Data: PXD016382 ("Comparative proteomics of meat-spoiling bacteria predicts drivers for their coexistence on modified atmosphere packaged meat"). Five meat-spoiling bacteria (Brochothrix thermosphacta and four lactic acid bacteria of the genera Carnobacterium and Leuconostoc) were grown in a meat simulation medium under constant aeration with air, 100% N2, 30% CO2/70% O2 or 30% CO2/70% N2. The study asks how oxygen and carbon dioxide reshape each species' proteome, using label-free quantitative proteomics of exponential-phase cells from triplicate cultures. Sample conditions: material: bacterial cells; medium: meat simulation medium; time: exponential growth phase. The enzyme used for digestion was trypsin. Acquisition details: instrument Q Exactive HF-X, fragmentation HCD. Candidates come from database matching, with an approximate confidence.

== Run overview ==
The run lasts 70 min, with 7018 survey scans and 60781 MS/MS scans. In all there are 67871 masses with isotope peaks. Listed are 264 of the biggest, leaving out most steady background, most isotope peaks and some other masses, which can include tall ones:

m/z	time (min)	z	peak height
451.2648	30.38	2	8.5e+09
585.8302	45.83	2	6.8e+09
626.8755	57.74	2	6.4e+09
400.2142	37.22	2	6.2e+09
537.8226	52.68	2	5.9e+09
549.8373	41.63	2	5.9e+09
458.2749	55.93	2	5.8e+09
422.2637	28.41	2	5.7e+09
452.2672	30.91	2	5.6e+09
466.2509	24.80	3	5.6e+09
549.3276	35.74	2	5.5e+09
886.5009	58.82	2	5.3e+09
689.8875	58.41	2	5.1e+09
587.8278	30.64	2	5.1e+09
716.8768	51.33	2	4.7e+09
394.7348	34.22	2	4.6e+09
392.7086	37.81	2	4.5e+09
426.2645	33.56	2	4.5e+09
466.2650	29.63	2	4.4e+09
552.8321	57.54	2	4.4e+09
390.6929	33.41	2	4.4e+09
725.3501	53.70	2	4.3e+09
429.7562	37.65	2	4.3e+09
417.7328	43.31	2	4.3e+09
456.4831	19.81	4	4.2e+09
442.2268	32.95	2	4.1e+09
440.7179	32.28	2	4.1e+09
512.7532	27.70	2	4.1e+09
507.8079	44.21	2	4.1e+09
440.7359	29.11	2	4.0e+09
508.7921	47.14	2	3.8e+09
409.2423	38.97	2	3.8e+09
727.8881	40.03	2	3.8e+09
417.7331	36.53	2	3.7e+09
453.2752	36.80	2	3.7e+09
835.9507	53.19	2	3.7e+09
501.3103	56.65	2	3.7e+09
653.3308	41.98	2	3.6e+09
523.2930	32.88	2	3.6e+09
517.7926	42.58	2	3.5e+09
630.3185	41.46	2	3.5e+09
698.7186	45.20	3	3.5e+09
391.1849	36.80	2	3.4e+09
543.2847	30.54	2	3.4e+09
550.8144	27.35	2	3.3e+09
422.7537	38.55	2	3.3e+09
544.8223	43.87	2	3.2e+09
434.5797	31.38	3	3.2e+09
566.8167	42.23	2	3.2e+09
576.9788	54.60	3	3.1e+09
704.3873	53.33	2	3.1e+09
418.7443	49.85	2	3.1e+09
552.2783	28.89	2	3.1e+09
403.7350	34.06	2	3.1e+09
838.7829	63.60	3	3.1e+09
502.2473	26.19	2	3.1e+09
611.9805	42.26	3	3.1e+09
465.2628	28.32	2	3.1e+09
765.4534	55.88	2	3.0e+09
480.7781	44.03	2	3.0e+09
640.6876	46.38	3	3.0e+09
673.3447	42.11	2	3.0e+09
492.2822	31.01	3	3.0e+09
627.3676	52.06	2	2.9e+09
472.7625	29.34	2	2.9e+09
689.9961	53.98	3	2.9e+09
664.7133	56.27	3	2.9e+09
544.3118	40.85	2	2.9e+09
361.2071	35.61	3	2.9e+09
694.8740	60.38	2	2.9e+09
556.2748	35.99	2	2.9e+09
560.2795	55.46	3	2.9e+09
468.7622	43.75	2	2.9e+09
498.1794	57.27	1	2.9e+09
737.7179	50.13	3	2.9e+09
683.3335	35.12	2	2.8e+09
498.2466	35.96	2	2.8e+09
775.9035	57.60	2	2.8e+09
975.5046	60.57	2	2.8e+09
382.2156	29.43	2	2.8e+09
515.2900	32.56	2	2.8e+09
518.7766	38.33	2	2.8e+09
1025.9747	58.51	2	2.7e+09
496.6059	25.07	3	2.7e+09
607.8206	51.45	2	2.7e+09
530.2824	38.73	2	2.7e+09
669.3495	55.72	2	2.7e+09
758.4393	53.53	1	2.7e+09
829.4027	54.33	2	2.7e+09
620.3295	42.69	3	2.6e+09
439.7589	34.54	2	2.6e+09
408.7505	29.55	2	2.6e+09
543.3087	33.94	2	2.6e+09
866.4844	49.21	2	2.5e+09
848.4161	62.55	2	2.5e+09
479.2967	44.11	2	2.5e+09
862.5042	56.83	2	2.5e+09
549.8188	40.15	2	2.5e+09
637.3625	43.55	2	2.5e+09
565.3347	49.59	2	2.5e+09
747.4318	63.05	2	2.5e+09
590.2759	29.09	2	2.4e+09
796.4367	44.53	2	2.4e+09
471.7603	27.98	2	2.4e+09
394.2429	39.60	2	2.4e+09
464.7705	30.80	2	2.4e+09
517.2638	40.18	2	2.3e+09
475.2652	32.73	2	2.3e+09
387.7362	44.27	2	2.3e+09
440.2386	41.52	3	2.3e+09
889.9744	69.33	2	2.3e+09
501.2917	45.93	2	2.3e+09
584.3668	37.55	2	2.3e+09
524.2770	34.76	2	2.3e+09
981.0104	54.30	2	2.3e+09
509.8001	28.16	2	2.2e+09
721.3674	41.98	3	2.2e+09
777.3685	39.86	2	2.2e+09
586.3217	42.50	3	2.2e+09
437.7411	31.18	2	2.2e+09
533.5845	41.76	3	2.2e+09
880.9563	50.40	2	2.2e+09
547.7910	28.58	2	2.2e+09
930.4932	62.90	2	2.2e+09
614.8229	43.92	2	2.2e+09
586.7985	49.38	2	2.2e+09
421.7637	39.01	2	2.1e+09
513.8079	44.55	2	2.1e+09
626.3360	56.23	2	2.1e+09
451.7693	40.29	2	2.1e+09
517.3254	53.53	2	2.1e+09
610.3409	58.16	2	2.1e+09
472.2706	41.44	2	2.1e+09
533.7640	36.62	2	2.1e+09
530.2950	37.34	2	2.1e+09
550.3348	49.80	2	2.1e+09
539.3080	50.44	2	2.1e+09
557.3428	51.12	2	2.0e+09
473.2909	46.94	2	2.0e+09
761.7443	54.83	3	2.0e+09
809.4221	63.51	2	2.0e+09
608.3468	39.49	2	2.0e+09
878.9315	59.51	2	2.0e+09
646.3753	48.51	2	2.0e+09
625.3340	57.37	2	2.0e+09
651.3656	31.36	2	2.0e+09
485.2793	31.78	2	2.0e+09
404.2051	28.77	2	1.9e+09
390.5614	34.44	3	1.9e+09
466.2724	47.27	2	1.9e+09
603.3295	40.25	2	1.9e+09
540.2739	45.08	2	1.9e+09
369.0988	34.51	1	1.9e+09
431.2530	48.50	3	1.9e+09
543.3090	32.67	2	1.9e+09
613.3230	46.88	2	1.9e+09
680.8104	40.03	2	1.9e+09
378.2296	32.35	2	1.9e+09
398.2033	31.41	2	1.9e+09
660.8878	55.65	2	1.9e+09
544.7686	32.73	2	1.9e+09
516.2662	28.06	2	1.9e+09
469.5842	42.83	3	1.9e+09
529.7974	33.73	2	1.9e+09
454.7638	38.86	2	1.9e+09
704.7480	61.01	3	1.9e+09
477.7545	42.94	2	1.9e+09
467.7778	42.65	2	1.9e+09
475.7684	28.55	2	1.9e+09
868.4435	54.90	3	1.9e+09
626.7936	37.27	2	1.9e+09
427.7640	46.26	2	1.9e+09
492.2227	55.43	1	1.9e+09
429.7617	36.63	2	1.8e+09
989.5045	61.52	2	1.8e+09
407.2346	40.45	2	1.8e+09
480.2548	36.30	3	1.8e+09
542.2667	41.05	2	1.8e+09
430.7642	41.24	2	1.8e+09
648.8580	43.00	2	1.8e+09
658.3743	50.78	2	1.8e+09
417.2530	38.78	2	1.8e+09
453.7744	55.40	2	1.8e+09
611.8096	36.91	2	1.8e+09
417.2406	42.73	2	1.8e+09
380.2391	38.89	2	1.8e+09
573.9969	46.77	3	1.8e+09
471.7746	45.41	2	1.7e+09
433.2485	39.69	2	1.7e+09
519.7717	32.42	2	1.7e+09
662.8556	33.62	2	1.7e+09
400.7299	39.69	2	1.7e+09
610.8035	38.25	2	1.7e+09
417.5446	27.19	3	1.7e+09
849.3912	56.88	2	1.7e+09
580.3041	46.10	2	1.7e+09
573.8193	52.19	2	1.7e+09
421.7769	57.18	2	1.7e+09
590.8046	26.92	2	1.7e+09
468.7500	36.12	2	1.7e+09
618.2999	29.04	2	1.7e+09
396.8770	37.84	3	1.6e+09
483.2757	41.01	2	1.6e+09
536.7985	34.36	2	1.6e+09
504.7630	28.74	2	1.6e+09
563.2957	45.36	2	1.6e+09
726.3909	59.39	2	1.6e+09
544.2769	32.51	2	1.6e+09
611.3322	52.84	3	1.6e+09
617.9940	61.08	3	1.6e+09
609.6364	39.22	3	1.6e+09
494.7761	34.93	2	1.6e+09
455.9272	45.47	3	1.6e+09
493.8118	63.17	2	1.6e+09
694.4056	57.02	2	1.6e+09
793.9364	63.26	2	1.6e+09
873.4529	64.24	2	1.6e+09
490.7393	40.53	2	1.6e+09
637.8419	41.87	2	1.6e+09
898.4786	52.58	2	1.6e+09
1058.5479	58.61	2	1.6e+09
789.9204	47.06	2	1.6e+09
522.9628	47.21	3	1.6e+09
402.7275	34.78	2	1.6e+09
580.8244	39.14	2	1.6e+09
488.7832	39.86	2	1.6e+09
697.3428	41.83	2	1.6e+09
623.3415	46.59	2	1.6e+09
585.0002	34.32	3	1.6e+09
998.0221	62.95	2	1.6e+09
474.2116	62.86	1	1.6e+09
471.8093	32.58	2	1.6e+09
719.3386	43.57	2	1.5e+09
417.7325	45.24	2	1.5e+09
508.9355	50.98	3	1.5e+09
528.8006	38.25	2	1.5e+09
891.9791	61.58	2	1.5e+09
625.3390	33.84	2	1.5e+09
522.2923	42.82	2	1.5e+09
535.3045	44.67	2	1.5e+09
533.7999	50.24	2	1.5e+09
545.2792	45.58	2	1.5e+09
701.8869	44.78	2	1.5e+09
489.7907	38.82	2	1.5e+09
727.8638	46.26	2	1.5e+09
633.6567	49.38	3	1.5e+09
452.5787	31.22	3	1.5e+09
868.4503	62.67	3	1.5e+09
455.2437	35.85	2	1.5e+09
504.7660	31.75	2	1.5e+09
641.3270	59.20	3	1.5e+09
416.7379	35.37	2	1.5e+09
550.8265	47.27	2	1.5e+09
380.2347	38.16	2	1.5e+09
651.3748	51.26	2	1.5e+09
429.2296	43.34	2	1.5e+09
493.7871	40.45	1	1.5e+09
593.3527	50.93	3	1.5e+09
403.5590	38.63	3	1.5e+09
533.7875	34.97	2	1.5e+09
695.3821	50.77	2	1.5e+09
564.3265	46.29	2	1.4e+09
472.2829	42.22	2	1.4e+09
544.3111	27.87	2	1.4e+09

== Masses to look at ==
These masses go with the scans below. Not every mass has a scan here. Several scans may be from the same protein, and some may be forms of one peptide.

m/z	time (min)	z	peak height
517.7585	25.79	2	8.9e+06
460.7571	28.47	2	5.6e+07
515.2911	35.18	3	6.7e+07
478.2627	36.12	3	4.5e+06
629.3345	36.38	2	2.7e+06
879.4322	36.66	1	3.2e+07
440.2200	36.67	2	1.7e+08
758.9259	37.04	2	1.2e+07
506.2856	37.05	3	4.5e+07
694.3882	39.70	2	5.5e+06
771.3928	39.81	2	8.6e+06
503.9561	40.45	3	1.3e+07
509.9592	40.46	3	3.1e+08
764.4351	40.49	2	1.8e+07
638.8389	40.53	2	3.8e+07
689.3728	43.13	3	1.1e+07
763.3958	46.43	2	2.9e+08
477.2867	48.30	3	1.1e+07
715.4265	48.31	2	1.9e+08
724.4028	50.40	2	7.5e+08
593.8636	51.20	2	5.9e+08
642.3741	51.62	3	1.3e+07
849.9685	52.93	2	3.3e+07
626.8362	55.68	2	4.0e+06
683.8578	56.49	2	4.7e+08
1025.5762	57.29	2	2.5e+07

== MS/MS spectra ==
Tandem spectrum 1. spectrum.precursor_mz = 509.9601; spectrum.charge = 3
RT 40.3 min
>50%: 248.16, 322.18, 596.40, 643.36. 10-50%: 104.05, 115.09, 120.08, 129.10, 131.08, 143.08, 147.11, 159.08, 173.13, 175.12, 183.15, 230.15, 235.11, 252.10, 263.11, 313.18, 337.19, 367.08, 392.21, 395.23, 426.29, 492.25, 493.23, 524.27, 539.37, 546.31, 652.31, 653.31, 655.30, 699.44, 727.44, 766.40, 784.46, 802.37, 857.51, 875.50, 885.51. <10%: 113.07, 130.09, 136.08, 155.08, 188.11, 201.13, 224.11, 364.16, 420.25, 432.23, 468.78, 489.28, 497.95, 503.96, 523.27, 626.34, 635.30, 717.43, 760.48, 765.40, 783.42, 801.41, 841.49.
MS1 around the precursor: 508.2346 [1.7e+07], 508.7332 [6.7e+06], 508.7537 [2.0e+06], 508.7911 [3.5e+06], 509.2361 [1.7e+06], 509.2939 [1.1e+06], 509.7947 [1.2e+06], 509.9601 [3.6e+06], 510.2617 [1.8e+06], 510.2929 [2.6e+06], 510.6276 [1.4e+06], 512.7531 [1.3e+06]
Leading candidate: RVIGIGMGTPGTVNR - almost certain
Source protein: Glucokinase (KII88_01100, A0AB35FXH4)
Peaks accounted for: 104.05 is imm(M), 120.08 is b2-NH3^2, 131.08 is int. GT-CO, 155.08 is int. PG, 159.08 is int. GT, 173.13 is int. TV-CO, 175.12 is y1, 201.13 is int. TV, 313.18 is y6-H2O^2, 322.18 is y6^2, 392.21 is y8-H2O^2, 426.29 is b4, 489.28 is y4, 503.96 is precursor-H2O^3, 539.37 is b5, 546.31 is y5, 596.40 is b6, 626.34 is y6-NH3, 643.36 is y6, 699.44 is a7, 727.44 is b7, 783.42 is y8-H2O, 784.46 is b8, 857.51 is a9, 885.51 is b9

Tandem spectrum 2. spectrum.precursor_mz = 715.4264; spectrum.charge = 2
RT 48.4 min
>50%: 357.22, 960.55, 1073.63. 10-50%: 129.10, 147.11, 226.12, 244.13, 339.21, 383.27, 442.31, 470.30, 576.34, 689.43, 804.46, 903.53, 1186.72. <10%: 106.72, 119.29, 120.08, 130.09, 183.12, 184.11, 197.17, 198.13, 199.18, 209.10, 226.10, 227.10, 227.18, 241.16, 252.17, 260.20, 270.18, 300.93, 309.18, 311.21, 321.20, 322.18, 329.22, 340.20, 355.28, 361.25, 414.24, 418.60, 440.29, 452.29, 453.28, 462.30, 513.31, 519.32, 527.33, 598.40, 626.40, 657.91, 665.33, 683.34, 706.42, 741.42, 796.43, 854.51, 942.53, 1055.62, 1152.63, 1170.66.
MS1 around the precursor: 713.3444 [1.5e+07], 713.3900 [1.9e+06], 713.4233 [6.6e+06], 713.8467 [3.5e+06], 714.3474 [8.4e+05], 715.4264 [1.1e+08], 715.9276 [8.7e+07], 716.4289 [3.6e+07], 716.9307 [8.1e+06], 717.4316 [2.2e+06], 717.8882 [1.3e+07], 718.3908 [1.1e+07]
Leading candidate: DKLIGVDLGGTTIK - almost certain
Source protein: Glucokinase (KII88_01100, A0AB35FXH4)
Peaks accounted for: 129.10 is y1-H2O, 130.09 is y1-NH3, 147.11 is y1, 199.18 is int. LI-CO, 226.12 is b2-H2O, 227.10 is b2-NH3, 227.18 is int. LI, 244.13 is b2, 260.20 is y2, 270.18 is int. IGV, 329.22 is a3, 339.21 is b3-H2O, 355.28 is int. KLI, 357.22 is b3, 361.25 is y3, 383.27 is int. LIGV, 442.31 is a4, 452.29 is b4-H2O, 453.28 is b4-NH3, 462.30 is y4, 470.30 is b4, 519.32 is y5, 527.33 is b5, 576.34 is y6, 598.40 is a6, 626.40 is b6, 657.91 is y13^2, 689.43 is y7, 706.42 is precursor-H2O^2, 741.42 is b7, 804.46 is y8, 854.51 is b8, 903.53 is y9, 942.53 is y10-H2O, 960.55 is y10, 1055.62 is y11-H2O, 1073.63 is y11, 1152.63 is b12-H2O, 1170.66 is b12, 1186.72 is y12

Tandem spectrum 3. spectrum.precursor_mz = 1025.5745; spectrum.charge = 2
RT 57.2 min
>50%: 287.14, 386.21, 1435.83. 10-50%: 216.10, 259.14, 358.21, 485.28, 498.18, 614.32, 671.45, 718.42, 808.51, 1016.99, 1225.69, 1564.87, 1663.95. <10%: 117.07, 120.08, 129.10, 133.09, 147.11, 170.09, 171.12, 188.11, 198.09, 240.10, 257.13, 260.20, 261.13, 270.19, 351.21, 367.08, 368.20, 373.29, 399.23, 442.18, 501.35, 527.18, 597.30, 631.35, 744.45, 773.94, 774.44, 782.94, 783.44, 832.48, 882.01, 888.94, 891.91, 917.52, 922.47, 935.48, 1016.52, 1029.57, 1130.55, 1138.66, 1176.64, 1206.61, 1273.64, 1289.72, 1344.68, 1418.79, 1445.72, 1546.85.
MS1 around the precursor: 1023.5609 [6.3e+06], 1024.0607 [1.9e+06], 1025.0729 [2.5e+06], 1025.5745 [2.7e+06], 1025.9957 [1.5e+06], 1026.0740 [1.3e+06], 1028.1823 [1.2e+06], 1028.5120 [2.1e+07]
Leading candidate: unassigned

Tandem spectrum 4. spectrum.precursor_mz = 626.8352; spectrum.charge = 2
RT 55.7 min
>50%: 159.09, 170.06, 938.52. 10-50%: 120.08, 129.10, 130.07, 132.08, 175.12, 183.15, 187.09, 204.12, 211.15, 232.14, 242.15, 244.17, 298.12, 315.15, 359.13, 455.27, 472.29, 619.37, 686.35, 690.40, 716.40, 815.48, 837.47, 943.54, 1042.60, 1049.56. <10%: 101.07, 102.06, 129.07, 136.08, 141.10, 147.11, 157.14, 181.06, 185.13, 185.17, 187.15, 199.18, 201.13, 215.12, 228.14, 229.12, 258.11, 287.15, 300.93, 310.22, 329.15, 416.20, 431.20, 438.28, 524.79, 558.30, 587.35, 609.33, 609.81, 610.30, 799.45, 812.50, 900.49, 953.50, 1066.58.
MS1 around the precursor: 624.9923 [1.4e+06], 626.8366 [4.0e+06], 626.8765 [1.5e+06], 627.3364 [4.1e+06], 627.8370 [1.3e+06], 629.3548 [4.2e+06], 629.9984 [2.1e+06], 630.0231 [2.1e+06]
Leading candidate: WQTFAFPTVR - almost certain
Source protein: Glucokinase (KII88_01100, A0AB35FXH4)
Peaks accounted for: 101.07 is imm(Q), 120.08 is imm(F), 159.09 is imm(W), 175.12 is y1, 201.13 is int. TV, 287.15 is a2, 298.12 is b2-NH3, 315.15 is b2, 416.20 is b3, 455.27 is y4-NH3, 472.29 is y4, 524.79 is y9-H2O^2, 619.37 is y5, 690.40 is y6, 837.47 is y7, 938.52 is y8, 1049.56 is y9-NH3, 1066.58 is y9

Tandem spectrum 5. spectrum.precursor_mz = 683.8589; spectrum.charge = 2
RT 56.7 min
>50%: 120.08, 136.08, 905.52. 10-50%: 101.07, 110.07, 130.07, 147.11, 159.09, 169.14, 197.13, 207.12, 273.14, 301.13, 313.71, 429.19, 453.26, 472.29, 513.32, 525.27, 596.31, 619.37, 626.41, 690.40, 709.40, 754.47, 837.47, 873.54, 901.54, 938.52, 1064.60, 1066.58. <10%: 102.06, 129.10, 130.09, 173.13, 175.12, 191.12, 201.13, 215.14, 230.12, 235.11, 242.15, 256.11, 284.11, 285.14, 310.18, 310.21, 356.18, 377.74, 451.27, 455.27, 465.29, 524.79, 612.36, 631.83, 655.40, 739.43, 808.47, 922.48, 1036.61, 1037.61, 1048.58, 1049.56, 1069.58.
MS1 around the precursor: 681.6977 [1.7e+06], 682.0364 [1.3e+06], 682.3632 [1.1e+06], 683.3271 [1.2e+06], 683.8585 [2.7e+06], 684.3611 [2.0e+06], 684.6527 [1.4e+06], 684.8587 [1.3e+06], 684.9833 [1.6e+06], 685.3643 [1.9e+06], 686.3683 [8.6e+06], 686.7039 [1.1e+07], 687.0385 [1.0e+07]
Compared with scan 4, this peptide measures about 114.05 Da heavier. Shared peaks include that scan's y1, y4, y5, y6, y7, y8 and y9. Shifted by that mass: scan 4's b2 to 429.19 (b3 here).
Leading candidate: NWQTFAFPTVR - almost certain
Source protein: Glucokinase (KII88_01100, A0AB35FXH4)
Peaks accounted for: 101.07 is imm(Q), 120.08 is imm(F), 159.09 is imm(W), 175.12 is y1, 273.14 is a2, 284.11 is b2-NH3, 301.13 is b2, 310.18 is y5^2, 429.19 is b3, 455.27 is y4-NH3, 472.29 is y4, 524.79 is y9-H2O^2, 619.37 is y5, 690.40 is y6, 837.47 is y7, 938.52 is y8, 1048.58 is y9-H2O, 1049.56 is y9-NH3, 1066.58 is y9

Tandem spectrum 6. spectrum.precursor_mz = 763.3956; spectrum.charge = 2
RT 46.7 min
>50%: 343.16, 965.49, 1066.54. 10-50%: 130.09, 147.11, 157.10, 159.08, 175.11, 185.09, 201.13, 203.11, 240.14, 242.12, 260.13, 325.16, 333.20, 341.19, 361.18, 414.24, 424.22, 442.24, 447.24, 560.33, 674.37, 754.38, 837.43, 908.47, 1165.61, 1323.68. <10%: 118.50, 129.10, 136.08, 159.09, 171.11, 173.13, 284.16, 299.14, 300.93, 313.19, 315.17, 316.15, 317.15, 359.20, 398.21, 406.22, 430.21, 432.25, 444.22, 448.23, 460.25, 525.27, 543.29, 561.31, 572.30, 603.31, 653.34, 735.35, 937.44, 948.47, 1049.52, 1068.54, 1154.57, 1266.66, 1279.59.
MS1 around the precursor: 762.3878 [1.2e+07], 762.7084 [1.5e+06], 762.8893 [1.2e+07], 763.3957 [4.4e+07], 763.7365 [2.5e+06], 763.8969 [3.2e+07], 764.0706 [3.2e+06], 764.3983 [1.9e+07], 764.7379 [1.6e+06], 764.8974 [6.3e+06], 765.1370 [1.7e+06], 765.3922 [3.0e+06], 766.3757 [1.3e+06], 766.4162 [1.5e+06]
Leading candidate: TTGTVTGAYNLNWK - almost certain
Source protein: Glucokinase (KII88_01100, A0AB35FXH4)
Peaks accounted for: 129.10 is y1-H2O, 130.09 is y1-NH3, 136.08 is imm(Y), 147.11 is y1, 159.08 is int. TG, 159.09 is imm(W), 173.13 is int. TV-CO, 175.11 is a2, 185.09 is b2-H2O, 201.13 is int. TV, 203.11 is b2, 242.12 is b3-H2O, 260.13 is b3, 333.20 is y2, 343.16 is b4-H2O, 359.20 is int. TGTV, 361.18 is b4, 430.21 is y3-NH3, 432.25 is a5, 442.24 is b5-H2O, 447.24 is y3, 460.25 is b5, 560.33 is y4, 653.34 is y12-H2O^2, 674.37 is y5, 754.38 is precursor-H2O^2, 837.43 is y6, 908.47 is y7, 948.47 is y8-NH3, 965.49 is y8, 1049.52 is y9-NH3, 1066.54 is y9, 1165.61 is y10, 1266.66 is y11, 1323.68 is y12

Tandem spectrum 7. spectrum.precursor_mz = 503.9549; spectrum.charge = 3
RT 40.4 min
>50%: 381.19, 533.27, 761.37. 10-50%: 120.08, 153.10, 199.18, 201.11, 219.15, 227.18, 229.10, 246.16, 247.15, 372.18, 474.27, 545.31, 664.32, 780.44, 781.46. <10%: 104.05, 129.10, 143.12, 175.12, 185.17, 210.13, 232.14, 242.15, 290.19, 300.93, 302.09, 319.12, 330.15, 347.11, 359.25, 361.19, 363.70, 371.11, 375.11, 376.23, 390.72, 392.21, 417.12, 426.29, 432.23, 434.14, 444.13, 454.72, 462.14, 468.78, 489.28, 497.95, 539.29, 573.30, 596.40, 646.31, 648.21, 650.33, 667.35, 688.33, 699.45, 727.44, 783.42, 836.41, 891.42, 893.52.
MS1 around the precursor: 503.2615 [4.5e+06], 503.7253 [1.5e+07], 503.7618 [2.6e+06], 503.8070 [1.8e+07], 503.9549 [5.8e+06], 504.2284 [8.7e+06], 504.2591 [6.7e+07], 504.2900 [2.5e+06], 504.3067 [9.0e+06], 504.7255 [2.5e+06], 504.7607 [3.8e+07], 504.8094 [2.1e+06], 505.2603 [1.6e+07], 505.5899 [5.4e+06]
Leading candidate: RVIGIGMGT(-h2o)PGTVNR - less likely
Source protein: Glucokinase (KII88_01100, A0AB35FXH4), if the peptide is right
Peaks accounted for: 104.05 is imm(M), 120.08 is b2-NH3^2, 175.12 is y1, 290.19 is b6-NH3^2, 363.70 is y7^2, 392.21 is y8^2, 426.29 is b4, 489.28 is y4, 497.95 is precursor-H2O^3, 596.40 is b6, 727.44 is b7, 783.42 is y8

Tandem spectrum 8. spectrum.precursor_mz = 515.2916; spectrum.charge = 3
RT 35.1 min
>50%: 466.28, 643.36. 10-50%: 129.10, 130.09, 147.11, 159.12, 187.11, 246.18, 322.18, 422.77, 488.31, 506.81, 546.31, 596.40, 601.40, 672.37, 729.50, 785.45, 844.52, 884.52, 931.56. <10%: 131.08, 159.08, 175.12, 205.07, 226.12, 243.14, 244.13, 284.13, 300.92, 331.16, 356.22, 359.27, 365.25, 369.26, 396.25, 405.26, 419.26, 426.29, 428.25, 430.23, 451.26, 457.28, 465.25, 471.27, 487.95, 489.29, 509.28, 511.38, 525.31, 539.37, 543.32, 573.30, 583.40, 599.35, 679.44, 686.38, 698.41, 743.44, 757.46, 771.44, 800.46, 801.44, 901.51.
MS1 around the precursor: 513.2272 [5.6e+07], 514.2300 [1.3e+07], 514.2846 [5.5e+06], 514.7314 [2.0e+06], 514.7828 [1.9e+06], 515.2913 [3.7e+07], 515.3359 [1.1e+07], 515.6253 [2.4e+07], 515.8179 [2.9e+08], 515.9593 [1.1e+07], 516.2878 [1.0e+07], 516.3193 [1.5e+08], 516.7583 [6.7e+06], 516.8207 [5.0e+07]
Compared with scan 1, the neutral mass is about 15.99 Da heavier. Recurring here: scan 1's b4, b5, b6, y1, y4, y5, y6 and y6^2. Moved by the same mass: that scan's b7 to 743.44, b8 to 800.46, b9 to 901.51.
Leading candidate: RVIGIGM(ox)GTPGTVNR - almost certain
Source protein: Glucokinase (KII88_01100, A0AB35FXH4)
Peaks accounted for: 175.12 is y1, 322.18 is y6^2, 369.26 is b3, 426.29 is b4, 451.26 is b9^2, 471.27 is y4-H2O, 489.29 is y4, 509.28 is precursor-H2O^3, 511.38 is a5, 539.37 is b5, 546.31 is y5, 596.40 is b6, 643.36 is y6, 679.44 is b7-CH4SO, 743.44 is b7, 800.46 is b8, 801.44 is y8, 901.51 is b9
Probably co-isolated: VSDKIEIVK (2+), giving 147.11 is y1, 187.11 is b2, 246.18 is y2, 359.27 is y3, 430.23 is b4, 488.31 is y4, 543.32 is b5, 601.40 is y5, 672.37 is b6, 729.50 is y6, 785.45 is b7, 844.52 is y7, 884.52 is b8, 931.56 is y8

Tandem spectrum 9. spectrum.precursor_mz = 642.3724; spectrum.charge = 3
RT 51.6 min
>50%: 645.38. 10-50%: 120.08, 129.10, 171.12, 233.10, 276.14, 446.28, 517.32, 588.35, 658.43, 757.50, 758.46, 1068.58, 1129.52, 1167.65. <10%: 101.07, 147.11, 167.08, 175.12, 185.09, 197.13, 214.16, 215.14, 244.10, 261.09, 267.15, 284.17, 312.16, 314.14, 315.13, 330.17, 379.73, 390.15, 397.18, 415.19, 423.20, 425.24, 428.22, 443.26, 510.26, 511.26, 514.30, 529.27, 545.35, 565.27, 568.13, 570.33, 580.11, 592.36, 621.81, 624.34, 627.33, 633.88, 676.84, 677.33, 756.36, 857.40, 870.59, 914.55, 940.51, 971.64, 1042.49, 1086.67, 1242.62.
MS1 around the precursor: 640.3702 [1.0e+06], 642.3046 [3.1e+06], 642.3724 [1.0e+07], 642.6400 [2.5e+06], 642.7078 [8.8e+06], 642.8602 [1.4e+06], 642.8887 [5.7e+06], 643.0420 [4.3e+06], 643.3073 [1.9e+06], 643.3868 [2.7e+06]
Leading candidate: VKLAELGNDAGVIGAASLAR - highly likely
Source protein: Glucokinase (KII88_01100, A0AB35FXH4)
Peaks accounted for: 171.12 is int. LG, 175.12 is y1, 244.10 is int. DAG, 379.73 is y8^2, 446.28 is y4, 517.32 is y5, 588.35 is y6, 645.38 is y7, 758.46 is y8, 914.55 is y10, 1068.58 is b11, 1167.65 is b12

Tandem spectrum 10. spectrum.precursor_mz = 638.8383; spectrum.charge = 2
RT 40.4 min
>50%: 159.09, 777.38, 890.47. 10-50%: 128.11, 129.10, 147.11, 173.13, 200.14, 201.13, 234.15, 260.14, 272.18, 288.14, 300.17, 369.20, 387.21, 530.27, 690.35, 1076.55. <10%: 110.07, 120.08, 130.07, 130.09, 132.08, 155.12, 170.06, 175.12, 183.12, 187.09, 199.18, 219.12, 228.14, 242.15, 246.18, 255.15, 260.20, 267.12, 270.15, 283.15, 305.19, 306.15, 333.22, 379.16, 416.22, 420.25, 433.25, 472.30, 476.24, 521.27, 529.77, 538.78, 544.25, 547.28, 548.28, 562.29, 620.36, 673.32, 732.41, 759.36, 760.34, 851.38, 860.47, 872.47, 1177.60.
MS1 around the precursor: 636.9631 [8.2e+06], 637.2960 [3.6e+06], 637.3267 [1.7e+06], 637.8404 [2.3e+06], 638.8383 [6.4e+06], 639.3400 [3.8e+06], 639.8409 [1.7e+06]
Leading candidate: VTWLSQEQASK - almost certain
Source protein: Preprotein translocase subunit SecE (secE, A0AB35G1J8)
Peaks accounted for: 129.10 is y1-H2O, 130.09 is y1-NH3, 147.11 is y1, 159.09 is imm(W), 173.13 is a2, 183.12 is b2-H2O, 201.13 is b2, 234.15 is y2, 260.14 is int. TW-CO, 272.18 is int. WL-CO, 288.14 is int. TW, 300.17 is int. WL, 305.19 is y3, 369.20 is b3-H2O, 387.21 is b3, 416.22 is y4-NH3, 433.25 is y4, 529.77 is y9-H2O^2, 530.27 is y9-NH3^2, 538.78 is y9^2, 562.29 is y5, 673.32 is y6-NH3, 690.35 is y6, 777.38 is y7, 872.47 is y8-H2O, 890.47 is y8, 1076.55 is y9, 1177.60 is y10

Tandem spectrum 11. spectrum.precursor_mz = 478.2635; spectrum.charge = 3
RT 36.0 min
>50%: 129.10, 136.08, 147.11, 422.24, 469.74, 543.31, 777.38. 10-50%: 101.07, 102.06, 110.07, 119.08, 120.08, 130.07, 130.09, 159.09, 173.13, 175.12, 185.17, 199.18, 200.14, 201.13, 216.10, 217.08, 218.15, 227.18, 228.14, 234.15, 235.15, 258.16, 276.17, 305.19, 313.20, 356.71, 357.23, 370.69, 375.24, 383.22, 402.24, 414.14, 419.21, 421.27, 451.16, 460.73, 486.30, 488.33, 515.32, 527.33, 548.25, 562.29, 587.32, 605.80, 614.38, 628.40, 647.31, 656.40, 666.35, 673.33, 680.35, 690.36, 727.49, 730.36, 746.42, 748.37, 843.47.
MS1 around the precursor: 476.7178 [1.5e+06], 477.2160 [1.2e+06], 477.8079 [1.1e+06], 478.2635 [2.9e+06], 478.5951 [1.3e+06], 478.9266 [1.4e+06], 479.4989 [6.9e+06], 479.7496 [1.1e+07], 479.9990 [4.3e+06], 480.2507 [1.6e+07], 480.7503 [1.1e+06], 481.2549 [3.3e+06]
Relative to scan 10, the neutral mass is about 156.11 Da heavier. The peaks in common include that scan's y1, y2, y3, y5, y6 and y7. Shifted by that mass: that scan's b2 to 357.23 (b3 here), b3 to 543.31 (b4 here).
Leading candidate: RVTWLSQEQASK - almost certain
Source protein: Preprotein translocase subunit SecE (secE, A0AB35G1J8)
Peaks accounted for: 101.07 is imm(Q), 102.06 is imm(E), 120.08 is b2-NH3^2, 129.10 is y1-H2O, 130.09 is y1-NH3, 147.11 is y1, 159.09 is imm(W), 234.15 is y2, 305.19 is y3, 357.23 is b3, 515.32 is a4, 543.31 is b4, 562.29 is y5, 628.40 is a5, 656.40 is b5, 673.33 is y6-NH3, 690.36 is y6, 777.38 is y7

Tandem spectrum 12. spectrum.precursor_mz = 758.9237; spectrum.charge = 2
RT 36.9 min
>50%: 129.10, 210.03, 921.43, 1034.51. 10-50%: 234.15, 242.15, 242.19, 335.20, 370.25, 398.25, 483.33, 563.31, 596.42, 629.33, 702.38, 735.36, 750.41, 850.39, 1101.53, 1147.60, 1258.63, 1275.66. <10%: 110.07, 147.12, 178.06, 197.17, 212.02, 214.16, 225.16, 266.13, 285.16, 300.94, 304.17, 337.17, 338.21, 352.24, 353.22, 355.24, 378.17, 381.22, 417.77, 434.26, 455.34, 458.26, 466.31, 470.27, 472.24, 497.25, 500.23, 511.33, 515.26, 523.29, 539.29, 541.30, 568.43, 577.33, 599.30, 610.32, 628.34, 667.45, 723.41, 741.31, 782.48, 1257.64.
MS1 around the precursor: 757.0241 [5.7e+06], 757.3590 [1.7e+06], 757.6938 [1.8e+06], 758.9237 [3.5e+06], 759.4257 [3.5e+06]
Leading candidate: LKQLIADGDEVTSK - almost certain
Source protein: Glucokinase (KII88_01100, A0AB35FXH4)
Peaks accounted for: 129.10 is y1-H2O, 147.12 is y1, 214.16 is int. QL-CO, 225.16 is b2-NH3, 234.15 is y2, 242.15 is int. QL, 242.19 is b2, 335.20 is y3, 352.24 is b3-H2O, 353.22 is b3-NH3, 355.24 is int. QLI, 370.25 is b3, 434.26 is y4, 455.34 is a4, 466.31 is b4-NH3, 483.33 is b4, 563.31 is y5, 596.42 is b5, 629.33 is y12-H2O^2, 667.45 is b6, 702.38 is y13^2, 735.36 is y7, 750.41 is precursor-NH3^2, 782.48 is b7, 850.39 is y8, 921.43 is y9, 1034.51 is y10, 1147.60 is y11, 1257.64 is y12-H2O, 1258.63 is y12-NH3, 1275.66 is y12

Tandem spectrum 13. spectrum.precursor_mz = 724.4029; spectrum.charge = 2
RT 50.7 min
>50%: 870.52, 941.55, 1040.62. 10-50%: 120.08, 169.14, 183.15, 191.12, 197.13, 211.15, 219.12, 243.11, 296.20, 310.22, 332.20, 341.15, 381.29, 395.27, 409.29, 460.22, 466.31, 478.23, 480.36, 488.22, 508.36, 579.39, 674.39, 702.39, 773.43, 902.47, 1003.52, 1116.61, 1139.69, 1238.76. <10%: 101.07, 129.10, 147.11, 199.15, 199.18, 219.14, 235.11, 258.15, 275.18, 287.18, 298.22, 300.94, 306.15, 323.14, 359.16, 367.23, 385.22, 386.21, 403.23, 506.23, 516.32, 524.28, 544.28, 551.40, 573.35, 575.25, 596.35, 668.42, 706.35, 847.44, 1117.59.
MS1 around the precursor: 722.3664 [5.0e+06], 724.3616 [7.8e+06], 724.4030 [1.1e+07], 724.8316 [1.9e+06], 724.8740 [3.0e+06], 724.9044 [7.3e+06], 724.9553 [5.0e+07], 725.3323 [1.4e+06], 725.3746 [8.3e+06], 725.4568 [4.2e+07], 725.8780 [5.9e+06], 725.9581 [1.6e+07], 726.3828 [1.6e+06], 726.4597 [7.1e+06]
Leading candidate: FAILTEAGEIQQK - almost certain
Source protein: Glucokinase (KII88_01100, A0AB35FXH4)
Peaks accounted for: 101.07 is imm(Q), 120.08 is imm(F), 129.10 is y1-H2O, 147.11 is y1, 191.12 is a2, 219.12 is b2, 258.15 is y2-NH3, 275.18 is y2, 298.22 is int. AIL, 332.20 is b3, 359.16 is int. TEAG, 385.22 is y3-H2O, 386.21 is y3-NH3, 403.23 is y3, 516.32 is y4, 702.39 is y6, 773.43 is y7, 902.47 is y8, 1003.52 is y9, 1116.61 is y10
Probably co-isolated: LPVVVAPVTGQLQK (2+), giving 211.15 is b2, 310.22 is b3, 409.29 is b4, 508.36 is b5, 579.39 is b6, 674.39 is y6, 870.52 is y8, 941.55 is y9, 1040.62 is y10, 1139.69 is y11, 1238.76 is y12

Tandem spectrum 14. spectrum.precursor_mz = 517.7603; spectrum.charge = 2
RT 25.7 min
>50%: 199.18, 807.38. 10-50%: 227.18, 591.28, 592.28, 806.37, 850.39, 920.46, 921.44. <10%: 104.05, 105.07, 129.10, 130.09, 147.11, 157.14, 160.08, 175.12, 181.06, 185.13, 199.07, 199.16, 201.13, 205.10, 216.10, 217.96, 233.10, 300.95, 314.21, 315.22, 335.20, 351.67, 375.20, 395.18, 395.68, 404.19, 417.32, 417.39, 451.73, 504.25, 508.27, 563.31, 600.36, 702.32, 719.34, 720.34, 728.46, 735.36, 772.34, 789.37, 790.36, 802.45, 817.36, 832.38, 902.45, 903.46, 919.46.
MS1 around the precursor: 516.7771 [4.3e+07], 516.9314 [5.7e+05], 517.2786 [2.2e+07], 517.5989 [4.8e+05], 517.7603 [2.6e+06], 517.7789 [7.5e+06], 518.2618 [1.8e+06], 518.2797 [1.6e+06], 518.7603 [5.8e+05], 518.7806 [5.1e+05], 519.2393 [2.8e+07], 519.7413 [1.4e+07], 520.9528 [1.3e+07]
Relative to scan 12, this peptide measures about 482.33 Da lighter. Shared peaks include scan 12's y1, y3, y5, y7, y8 and y9. Shifted by that mass: scan 12's b6 to 185.13 (b2 here).
Leading candidate: IADGDEVTSK - highly likely
Source protein: Glucokinase (KII88_01100, A0AB35FXH4)
Peaks accounted for: 129.10 is y1-H2O, 130.09 is y1-NH3, 147.11 is y1, 157.14 is a2, 185.13 is b2, 335.20 is y3, 563.31 is y5, 735.36 is y7, 832.38 is y8-H2O, 850.39 is y8, 921.44 is y9

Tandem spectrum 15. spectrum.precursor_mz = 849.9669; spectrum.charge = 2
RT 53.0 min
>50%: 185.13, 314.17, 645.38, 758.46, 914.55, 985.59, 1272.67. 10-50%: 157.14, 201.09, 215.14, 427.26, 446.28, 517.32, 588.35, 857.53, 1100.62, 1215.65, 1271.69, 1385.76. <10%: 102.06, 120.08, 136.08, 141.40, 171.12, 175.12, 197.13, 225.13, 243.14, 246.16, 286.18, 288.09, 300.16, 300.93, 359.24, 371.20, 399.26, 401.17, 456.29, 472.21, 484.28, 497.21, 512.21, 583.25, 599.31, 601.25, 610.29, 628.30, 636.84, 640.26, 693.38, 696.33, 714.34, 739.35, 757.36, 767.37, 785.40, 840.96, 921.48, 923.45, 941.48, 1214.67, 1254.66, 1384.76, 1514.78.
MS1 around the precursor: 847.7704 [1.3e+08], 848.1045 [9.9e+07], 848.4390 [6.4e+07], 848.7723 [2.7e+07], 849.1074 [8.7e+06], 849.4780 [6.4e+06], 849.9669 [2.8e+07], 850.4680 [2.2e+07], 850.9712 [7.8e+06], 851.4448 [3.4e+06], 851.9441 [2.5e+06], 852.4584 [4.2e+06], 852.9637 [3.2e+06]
Compared with scan 9, this peptide measures about 226.18 Da lighter. The peaks in common include that scan's y1, y4, y5, y6, y7, y8 and y10.
Leading candidate: LAELGN(deam)DAGVIGAASLAR - almost certain
Source protein: Glucokinase (KII88_01100, A0AB35FXH4)
Peaks accounted for: 102.06 is imm(E), 157.14 is a2, 171.12 is int. LG, 175.12 is y1, 185.13 is b2, 201.09 is int. AE, 215.14 is int. EL-CO, 225.13 is int. EL-H2O, 243.14 is int. EL, 246.16 is y2, 286.18 is a3, 288.09 is int. GN(deam)D, 300.16 is int. ELG, 314.17 is b3, 359.24 is y3, 371.20 is int. AELG, 399.26 is a4, 401.17 is int. LGN(deam)D, 427.26 is b4, 446.28 is y4, 456.29 is a5, 484.28 is b5, 517.32 is y5, 588.35 is y6, 599.31 is b6, 636.84 is y14^2, 645.38 is y7, 693.38 is y15^2, 696.33 is b7-H2O, 714.34 is b7, 758.46 is y8, 767.37 is b8-H2O, 840.96 is precursor-H2O^2, 857.53 is y9, 914.55 is y10, 985.59 is y11, 1100.62 is y12, 1215.65 is y13, 1254.66 is y14-H2O, 1272.67 is y14, 1385.76 is y15

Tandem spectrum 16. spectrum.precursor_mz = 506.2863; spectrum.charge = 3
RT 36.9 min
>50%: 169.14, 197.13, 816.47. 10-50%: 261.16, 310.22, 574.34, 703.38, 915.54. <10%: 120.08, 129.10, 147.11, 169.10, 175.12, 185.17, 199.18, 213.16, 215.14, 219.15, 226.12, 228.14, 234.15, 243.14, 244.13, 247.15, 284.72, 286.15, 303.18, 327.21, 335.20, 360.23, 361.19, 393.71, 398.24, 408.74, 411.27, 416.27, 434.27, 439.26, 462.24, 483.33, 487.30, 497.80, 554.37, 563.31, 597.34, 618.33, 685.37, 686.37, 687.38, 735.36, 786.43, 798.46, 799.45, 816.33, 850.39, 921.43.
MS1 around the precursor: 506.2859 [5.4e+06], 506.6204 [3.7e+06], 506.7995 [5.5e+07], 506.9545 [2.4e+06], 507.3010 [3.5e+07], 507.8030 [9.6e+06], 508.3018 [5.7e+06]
Same neutral mass as scan 12, in a different charge state and at about the same time. The peaks in common include scan 12's y1, y2, y3, y4, y5, y7, y8 and y9.
Leading candidate: LKQLIADGDEVTSK - highly likely
Source protein: Glucokinase (KII88_01100, A0AB35FXH4)
Peaks accounted for: 129.10 is y1-H2O, 147.11 is y1, 234.15 is y2, 335.20 is y3, 434.27 is y4, 483.33 is b4, 563.31 is y5, 735.36 is y7, 850.39 is y8, 921.43 is y9
Probably co-isolated: PVIESAIQR (2+), giving 175.12 is y1, 197.13 is b2, 303.18 is y2, 310.22 is b3, 416.27 is y3, 439.26 is b4, 487.30 is y4, 597.34 is b6, 703.38 is y6, 816.47 is y7, 915.54 is y8

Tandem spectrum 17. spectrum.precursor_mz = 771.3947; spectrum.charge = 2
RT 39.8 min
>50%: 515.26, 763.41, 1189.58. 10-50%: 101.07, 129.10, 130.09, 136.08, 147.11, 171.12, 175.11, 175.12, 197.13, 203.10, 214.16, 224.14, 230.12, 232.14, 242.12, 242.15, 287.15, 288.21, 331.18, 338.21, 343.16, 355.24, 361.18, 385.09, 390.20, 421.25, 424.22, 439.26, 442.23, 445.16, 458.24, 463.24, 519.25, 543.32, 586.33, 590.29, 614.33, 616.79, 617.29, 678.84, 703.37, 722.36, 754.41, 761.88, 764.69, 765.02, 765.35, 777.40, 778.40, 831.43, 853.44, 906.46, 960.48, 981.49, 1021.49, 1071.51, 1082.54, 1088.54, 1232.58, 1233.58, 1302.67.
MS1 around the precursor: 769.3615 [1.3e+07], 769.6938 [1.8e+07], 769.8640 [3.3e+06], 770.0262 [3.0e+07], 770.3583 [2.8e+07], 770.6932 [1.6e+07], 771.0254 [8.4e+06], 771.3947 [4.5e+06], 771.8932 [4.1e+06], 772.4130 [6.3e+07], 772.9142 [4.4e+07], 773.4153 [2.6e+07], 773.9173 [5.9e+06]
Leading candidate: TTGTVTGAYNLNW(ox)K - about even
Source protein: Glucokinase (KII88_01100, A0AB35FXH4), if the peptide is right
Peaks accounted for: 129.10 is y1-H2O, 130.09 is y1-NH3, 136.08 is imm(Y), 147.11 is y1, 175.11 is a2, 203.10 is b2, 242.12 is b3-H2O, 331.18 is y2-H2O, 343.16 is b4-H2O, 361.18 is b4, 442.23 is b5-H2O, 463.24 is y3, 981.49 is y8, 1082.54 is y9

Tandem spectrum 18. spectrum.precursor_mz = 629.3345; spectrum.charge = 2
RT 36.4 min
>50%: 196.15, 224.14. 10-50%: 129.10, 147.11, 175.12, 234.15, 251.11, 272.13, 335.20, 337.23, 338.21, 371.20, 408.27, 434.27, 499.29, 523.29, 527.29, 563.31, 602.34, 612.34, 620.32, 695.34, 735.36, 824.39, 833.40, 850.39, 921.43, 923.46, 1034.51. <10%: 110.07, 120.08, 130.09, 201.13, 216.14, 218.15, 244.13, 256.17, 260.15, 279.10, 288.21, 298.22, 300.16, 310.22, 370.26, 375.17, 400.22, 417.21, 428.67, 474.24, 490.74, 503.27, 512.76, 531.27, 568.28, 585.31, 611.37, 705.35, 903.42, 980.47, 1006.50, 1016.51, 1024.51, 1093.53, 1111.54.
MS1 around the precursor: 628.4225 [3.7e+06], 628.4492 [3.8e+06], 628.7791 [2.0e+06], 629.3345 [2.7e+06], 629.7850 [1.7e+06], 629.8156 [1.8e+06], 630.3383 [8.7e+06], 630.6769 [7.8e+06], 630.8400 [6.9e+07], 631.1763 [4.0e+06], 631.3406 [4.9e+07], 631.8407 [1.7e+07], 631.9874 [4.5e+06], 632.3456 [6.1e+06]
Leading candidate: (pyro)-QLIANGDEVTSK - highly likely
Source protein: a variant or close relative of Glucokinase (KII88_01100, A0AB35FXH4)
Peaks accounted for: 129.10 is y1-H2O, 130.09 is y1-NH3, 147.11 is y1, 216.14 is y2-H2O, 234.15 is y2, 298.22 is int. LIA, 310.22 is a3, 335.20 is y3, 338.21 is b3, 417.21 is int. EVTS, 434.27 is y4, 523.29 is b5, 563.31 is y5, 620.32 is precursor-H2O^2, 695.34 is b7, 735.36 is y7, 824.39 is b8, 903.42 is y9-NH3, 923.46 is b9, 1006.50 is b10-H2O, 1016.51 is y10-NH3, 1024.51 is b10, 1093.53 is b11-H2O, 1111.54 is b11

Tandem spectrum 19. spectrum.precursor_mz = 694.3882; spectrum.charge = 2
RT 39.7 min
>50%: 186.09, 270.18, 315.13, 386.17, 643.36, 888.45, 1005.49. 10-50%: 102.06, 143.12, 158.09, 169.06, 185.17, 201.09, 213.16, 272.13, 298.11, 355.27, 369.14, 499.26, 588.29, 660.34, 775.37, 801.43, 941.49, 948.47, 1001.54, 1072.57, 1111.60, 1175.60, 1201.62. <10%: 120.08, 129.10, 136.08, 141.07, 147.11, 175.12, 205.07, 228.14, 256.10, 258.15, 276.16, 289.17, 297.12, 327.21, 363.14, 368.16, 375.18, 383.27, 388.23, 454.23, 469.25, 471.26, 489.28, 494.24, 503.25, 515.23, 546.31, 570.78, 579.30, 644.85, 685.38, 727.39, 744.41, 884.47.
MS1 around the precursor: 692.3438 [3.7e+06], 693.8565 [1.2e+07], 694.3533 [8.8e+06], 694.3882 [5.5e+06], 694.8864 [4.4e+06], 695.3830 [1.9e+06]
Relative to scan 8, this peptide measures about 156.09 Da lighter. Shared peaks include that scan's y1, y5, y6 and y8.
Leading candidate: VIGIGM(ox)GTPGTVNR - highly likely
Source protein: Glucokinase (KII88_01100, A0AB35FXH4)
Peaks accounted for: 158.09 is y1-NH3, 175.12 is y1, 185.17 is a2, 205.07 is int. GM(ox), 213.16 is b2, 228.14 is int. GIG, 258.15 is int. GTV, 270.18 is b3, 289.17 is y2, 355.27 is a4, 363.14 is int. GM(ox)GT, 375.18 is int. GIGM(ox), 383.27 is b4, 388.23 is y3, 469.25 is int. PGTVN, 494.24 is y10-H2O^2, 503.25 is y10^2, 546.31 is y5, 579.30 is y12-H2O^2, 643.36 is y6, 644.85 is y13^2, 685.38 is precursor-H2O^2, 727.39 is b8-H2O, 744.41 is y7, 801.43 is y8, 884.47 is y9-CH4SO, 941.49 is y10-CH4SO, 948.47 is y9, 1005.49 is y10, 1111.60 is y12-CH4SO, 1175.60 is y12

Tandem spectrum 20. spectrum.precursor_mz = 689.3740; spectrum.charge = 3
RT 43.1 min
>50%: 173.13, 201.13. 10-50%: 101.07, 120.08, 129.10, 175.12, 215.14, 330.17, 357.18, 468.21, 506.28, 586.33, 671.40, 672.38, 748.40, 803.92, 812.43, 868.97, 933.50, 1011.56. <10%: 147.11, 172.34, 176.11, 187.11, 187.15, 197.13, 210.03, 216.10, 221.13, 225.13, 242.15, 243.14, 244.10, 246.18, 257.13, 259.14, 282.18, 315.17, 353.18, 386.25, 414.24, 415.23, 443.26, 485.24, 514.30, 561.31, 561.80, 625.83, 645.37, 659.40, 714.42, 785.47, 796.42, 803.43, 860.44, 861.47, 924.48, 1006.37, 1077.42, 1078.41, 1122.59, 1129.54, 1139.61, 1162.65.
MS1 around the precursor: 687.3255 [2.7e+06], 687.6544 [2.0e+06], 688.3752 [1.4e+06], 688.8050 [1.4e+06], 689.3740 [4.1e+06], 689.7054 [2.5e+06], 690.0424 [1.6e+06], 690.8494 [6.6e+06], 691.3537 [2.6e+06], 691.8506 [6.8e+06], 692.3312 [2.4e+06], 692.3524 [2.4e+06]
Leading candidate: SLELQDLQQPEAKPNEVK - more likely than not
Peaks accounted for: 101.07 is imm(Q), 129.10 is y1-H2O, 147.11 is y1, 173.13 is a2, 201.13 is b2, 215.14 is int. LE-CO, 216.10 is int. QD-CO, 225.13 is int. LE-H2O, 242.15 is int. LQ, 243.14 is int. LE, 244.10 is int. QD, 246.18 is y2, 257.13 is int. QQ, 330.17 is b3, 357.18 is int. LQD, 443.26 is b4, 485.24 is int. QDLQ, 506.28 is y9^2, 561.31 is y10-H2O^2, 561.80 is y10-NH3^2, 586.33 is y5, 625.83 is y11-NH3^2, 714.42 is y6, 748.40 is y13^2, 785.47 is y7, 803.43 is y14-H2O^2, 803.92 is y14-NH3^2, 812.43 is y14^2, 868.97 is y15^2, 924.48 is y16-H2O^2, 933.50 is y16^2, 1011.56 is y9, 1122.59 is y10-NH3, 1139.61 is y10

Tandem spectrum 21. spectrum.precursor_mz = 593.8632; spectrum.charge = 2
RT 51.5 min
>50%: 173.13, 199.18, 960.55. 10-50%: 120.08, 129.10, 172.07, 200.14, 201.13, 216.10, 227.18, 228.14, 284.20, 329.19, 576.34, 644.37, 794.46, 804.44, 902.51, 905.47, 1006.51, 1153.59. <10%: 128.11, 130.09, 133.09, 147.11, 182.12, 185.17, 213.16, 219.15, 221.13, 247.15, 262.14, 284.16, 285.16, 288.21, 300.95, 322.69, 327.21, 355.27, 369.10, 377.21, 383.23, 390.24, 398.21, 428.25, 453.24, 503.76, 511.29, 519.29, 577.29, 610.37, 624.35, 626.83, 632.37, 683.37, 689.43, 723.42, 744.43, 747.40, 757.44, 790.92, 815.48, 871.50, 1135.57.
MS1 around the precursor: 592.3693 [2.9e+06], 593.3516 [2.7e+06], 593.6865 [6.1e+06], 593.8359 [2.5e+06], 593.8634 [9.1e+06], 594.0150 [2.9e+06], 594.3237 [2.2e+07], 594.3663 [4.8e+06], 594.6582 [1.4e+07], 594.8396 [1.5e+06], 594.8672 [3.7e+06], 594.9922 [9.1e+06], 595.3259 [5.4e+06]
Relative to scan 2, the neutral mass is about 243.13 Da lighter. Recurring here: scan 2's y1, y6, y7 and y10. Shifted by that mass: that scan's b4 to 227.18 (b2 here), b5 to 284.20 (b3 here).
Leading candidate: LIGVDLGGTTIK - almost certain
Source protein: Glucokinase (KII88_01100, A0AB35FXH4)
Peaks accounted for: 129.10 is y1-H2O, 130.09 is y1-NH3, 147.11 is y1, 199.18 is a2, 216.10 is int. GGT, 227.18 is b2, 228.14 is int. LGG, 284.20 is b3, 329.19 is int. LGGT, 576.34 is y6, 689.43 is y7, 960.55 is y10
Probably co-isolated: KGVNAPGVAINLPGITEK (3+), giving 377.21 is y3, 624.35 is b7, 644.37 is y6, 723.42 is b8, 794.46 is b9, 871.50 is y8

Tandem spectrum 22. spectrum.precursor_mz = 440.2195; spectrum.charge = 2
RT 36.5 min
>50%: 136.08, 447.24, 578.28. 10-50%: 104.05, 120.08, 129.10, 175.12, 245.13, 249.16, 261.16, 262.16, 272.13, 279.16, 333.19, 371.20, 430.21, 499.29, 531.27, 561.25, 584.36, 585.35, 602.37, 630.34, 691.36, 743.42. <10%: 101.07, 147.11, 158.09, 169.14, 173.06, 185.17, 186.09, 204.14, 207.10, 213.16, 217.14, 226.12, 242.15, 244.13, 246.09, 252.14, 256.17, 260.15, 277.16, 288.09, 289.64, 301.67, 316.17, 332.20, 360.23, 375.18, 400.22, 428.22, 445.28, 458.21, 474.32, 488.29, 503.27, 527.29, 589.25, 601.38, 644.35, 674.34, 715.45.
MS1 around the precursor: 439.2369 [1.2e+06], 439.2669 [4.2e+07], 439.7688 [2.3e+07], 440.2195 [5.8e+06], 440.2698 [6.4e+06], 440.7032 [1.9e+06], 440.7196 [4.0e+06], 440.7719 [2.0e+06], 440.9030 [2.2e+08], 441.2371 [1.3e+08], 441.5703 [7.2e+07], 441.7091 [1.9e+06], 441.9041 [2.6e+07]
Leading candidate: DGDFLANK - highly likely
Source protein: Glucokinase (KII88_01100, A0AB35FXH4)
Peaks accounted for: 120.08 is imm(F), 129.10 is y1-H2O, 147.11 is y1, 173.06 is b2, 244.13 is y2-NH3, 261.16 is y2, 288.09 is b3, 332.20 is y3, 445.28 is y4

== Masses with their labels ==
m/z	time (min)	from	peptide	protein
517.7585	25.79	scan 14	IADGDEVTSK	Glucokinase (A0AB35FXH4)
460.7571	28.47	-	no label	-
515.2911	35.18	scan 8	RVIGIGM(ox)GTPGTVNR	Glucokinase (A0AB35FXH4)
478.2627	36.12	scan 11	RVTWLSQEQASK	secE
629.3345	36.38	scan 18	(pyro)-QLIANGDEVTSK	a variant or close relative of Glucokinase (A0AB35FXH4)
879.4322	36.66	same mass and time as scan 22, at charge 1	DGDFLANK	Glucokinase (A0AB35FXH4)
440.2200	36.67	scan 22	DGDFLANK	Glucokinase (A0AB35FXH4)
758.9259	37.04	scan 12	LKQLIADGDEVTSK	Glucokinase (A0AB35FXH4)
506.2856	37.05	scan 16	LKQLIADGDEVTSK	Glucokinase (A0AB35FXH4)
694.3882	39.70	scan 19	VIGIGM(ox)GTPGTVNR	Glucokinase (A0AB35FXH4)
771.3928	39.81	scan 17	TTGTVTGAYNLNW(ox)K (only a guess)	Glucokinase (A0AB35FXH4), if the peptide is right
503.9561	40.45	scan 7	RVIGIGMGT(-h2o)PGTVNR (only a guess)	Glucokinase (A0AB35FXH4), if the peptide is right
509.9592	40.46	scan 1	RVIGIGMGTPGTVNR	Glucokinase (A0AB35FXH4)
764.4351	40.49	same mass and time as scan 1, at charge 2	RVIGIGMGTPGTVNR	Glucokinase (A0AB35FXH4)
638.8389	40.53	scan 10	VTWLSQEQASK	secE
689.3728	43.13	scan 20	SLELQDLQQPEAKPNEVK (uncertain)	-
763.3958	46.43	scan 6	TTGTVTGAYNLNWK	Glucokinase (A0AB35FXH4)
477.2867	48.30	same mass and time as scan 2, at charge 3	DKLIGVDLGGTTIK	Glucokinase (A0AB35FXH4)
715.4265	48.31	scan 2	DKLIGVDLGGTTIK	Glucokinase (A0AB35FXH4)
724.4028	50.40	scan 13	FAILTEAGEIQQK	Glucokinase (A0AB35FXH4)
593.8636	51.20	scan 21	LIGVDLGGTTIK	Glucokinase (A0AB35FXH4)
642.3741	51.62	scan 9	VKLAELGNDAGVIGAASLAR	Glucokinase (A0AB35FXH4)
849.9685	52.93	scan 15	LAELGN(deam)DAGVIGAASLAR	Glucokinase (A0AB35FXH4)
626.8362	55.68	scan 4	WQTFAFPTVR	Glucokinase (A0AB35FXH4)
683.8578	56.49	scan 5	NWQTFAFPTVR	Glucokinase (A0AB35FXH4)
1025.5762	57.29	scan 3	no label	-

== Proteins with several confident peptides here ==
- Scans 1, 2, 4, 5, 6, 8, 9, 12, 13, 14, 15, 16, 18, 19, 21 and 22: 14 peptides of Glucokinase (KII88_01100, A0AB35FXH4) or of its close relatives. Scans 7 and 17 may belong here too.
- Scans 10 and 11: 2 peptides of Preprotein translocase subunit SecE (secE, A0AB35G1J8). These scans cover residues 14-25 of its 57 residues.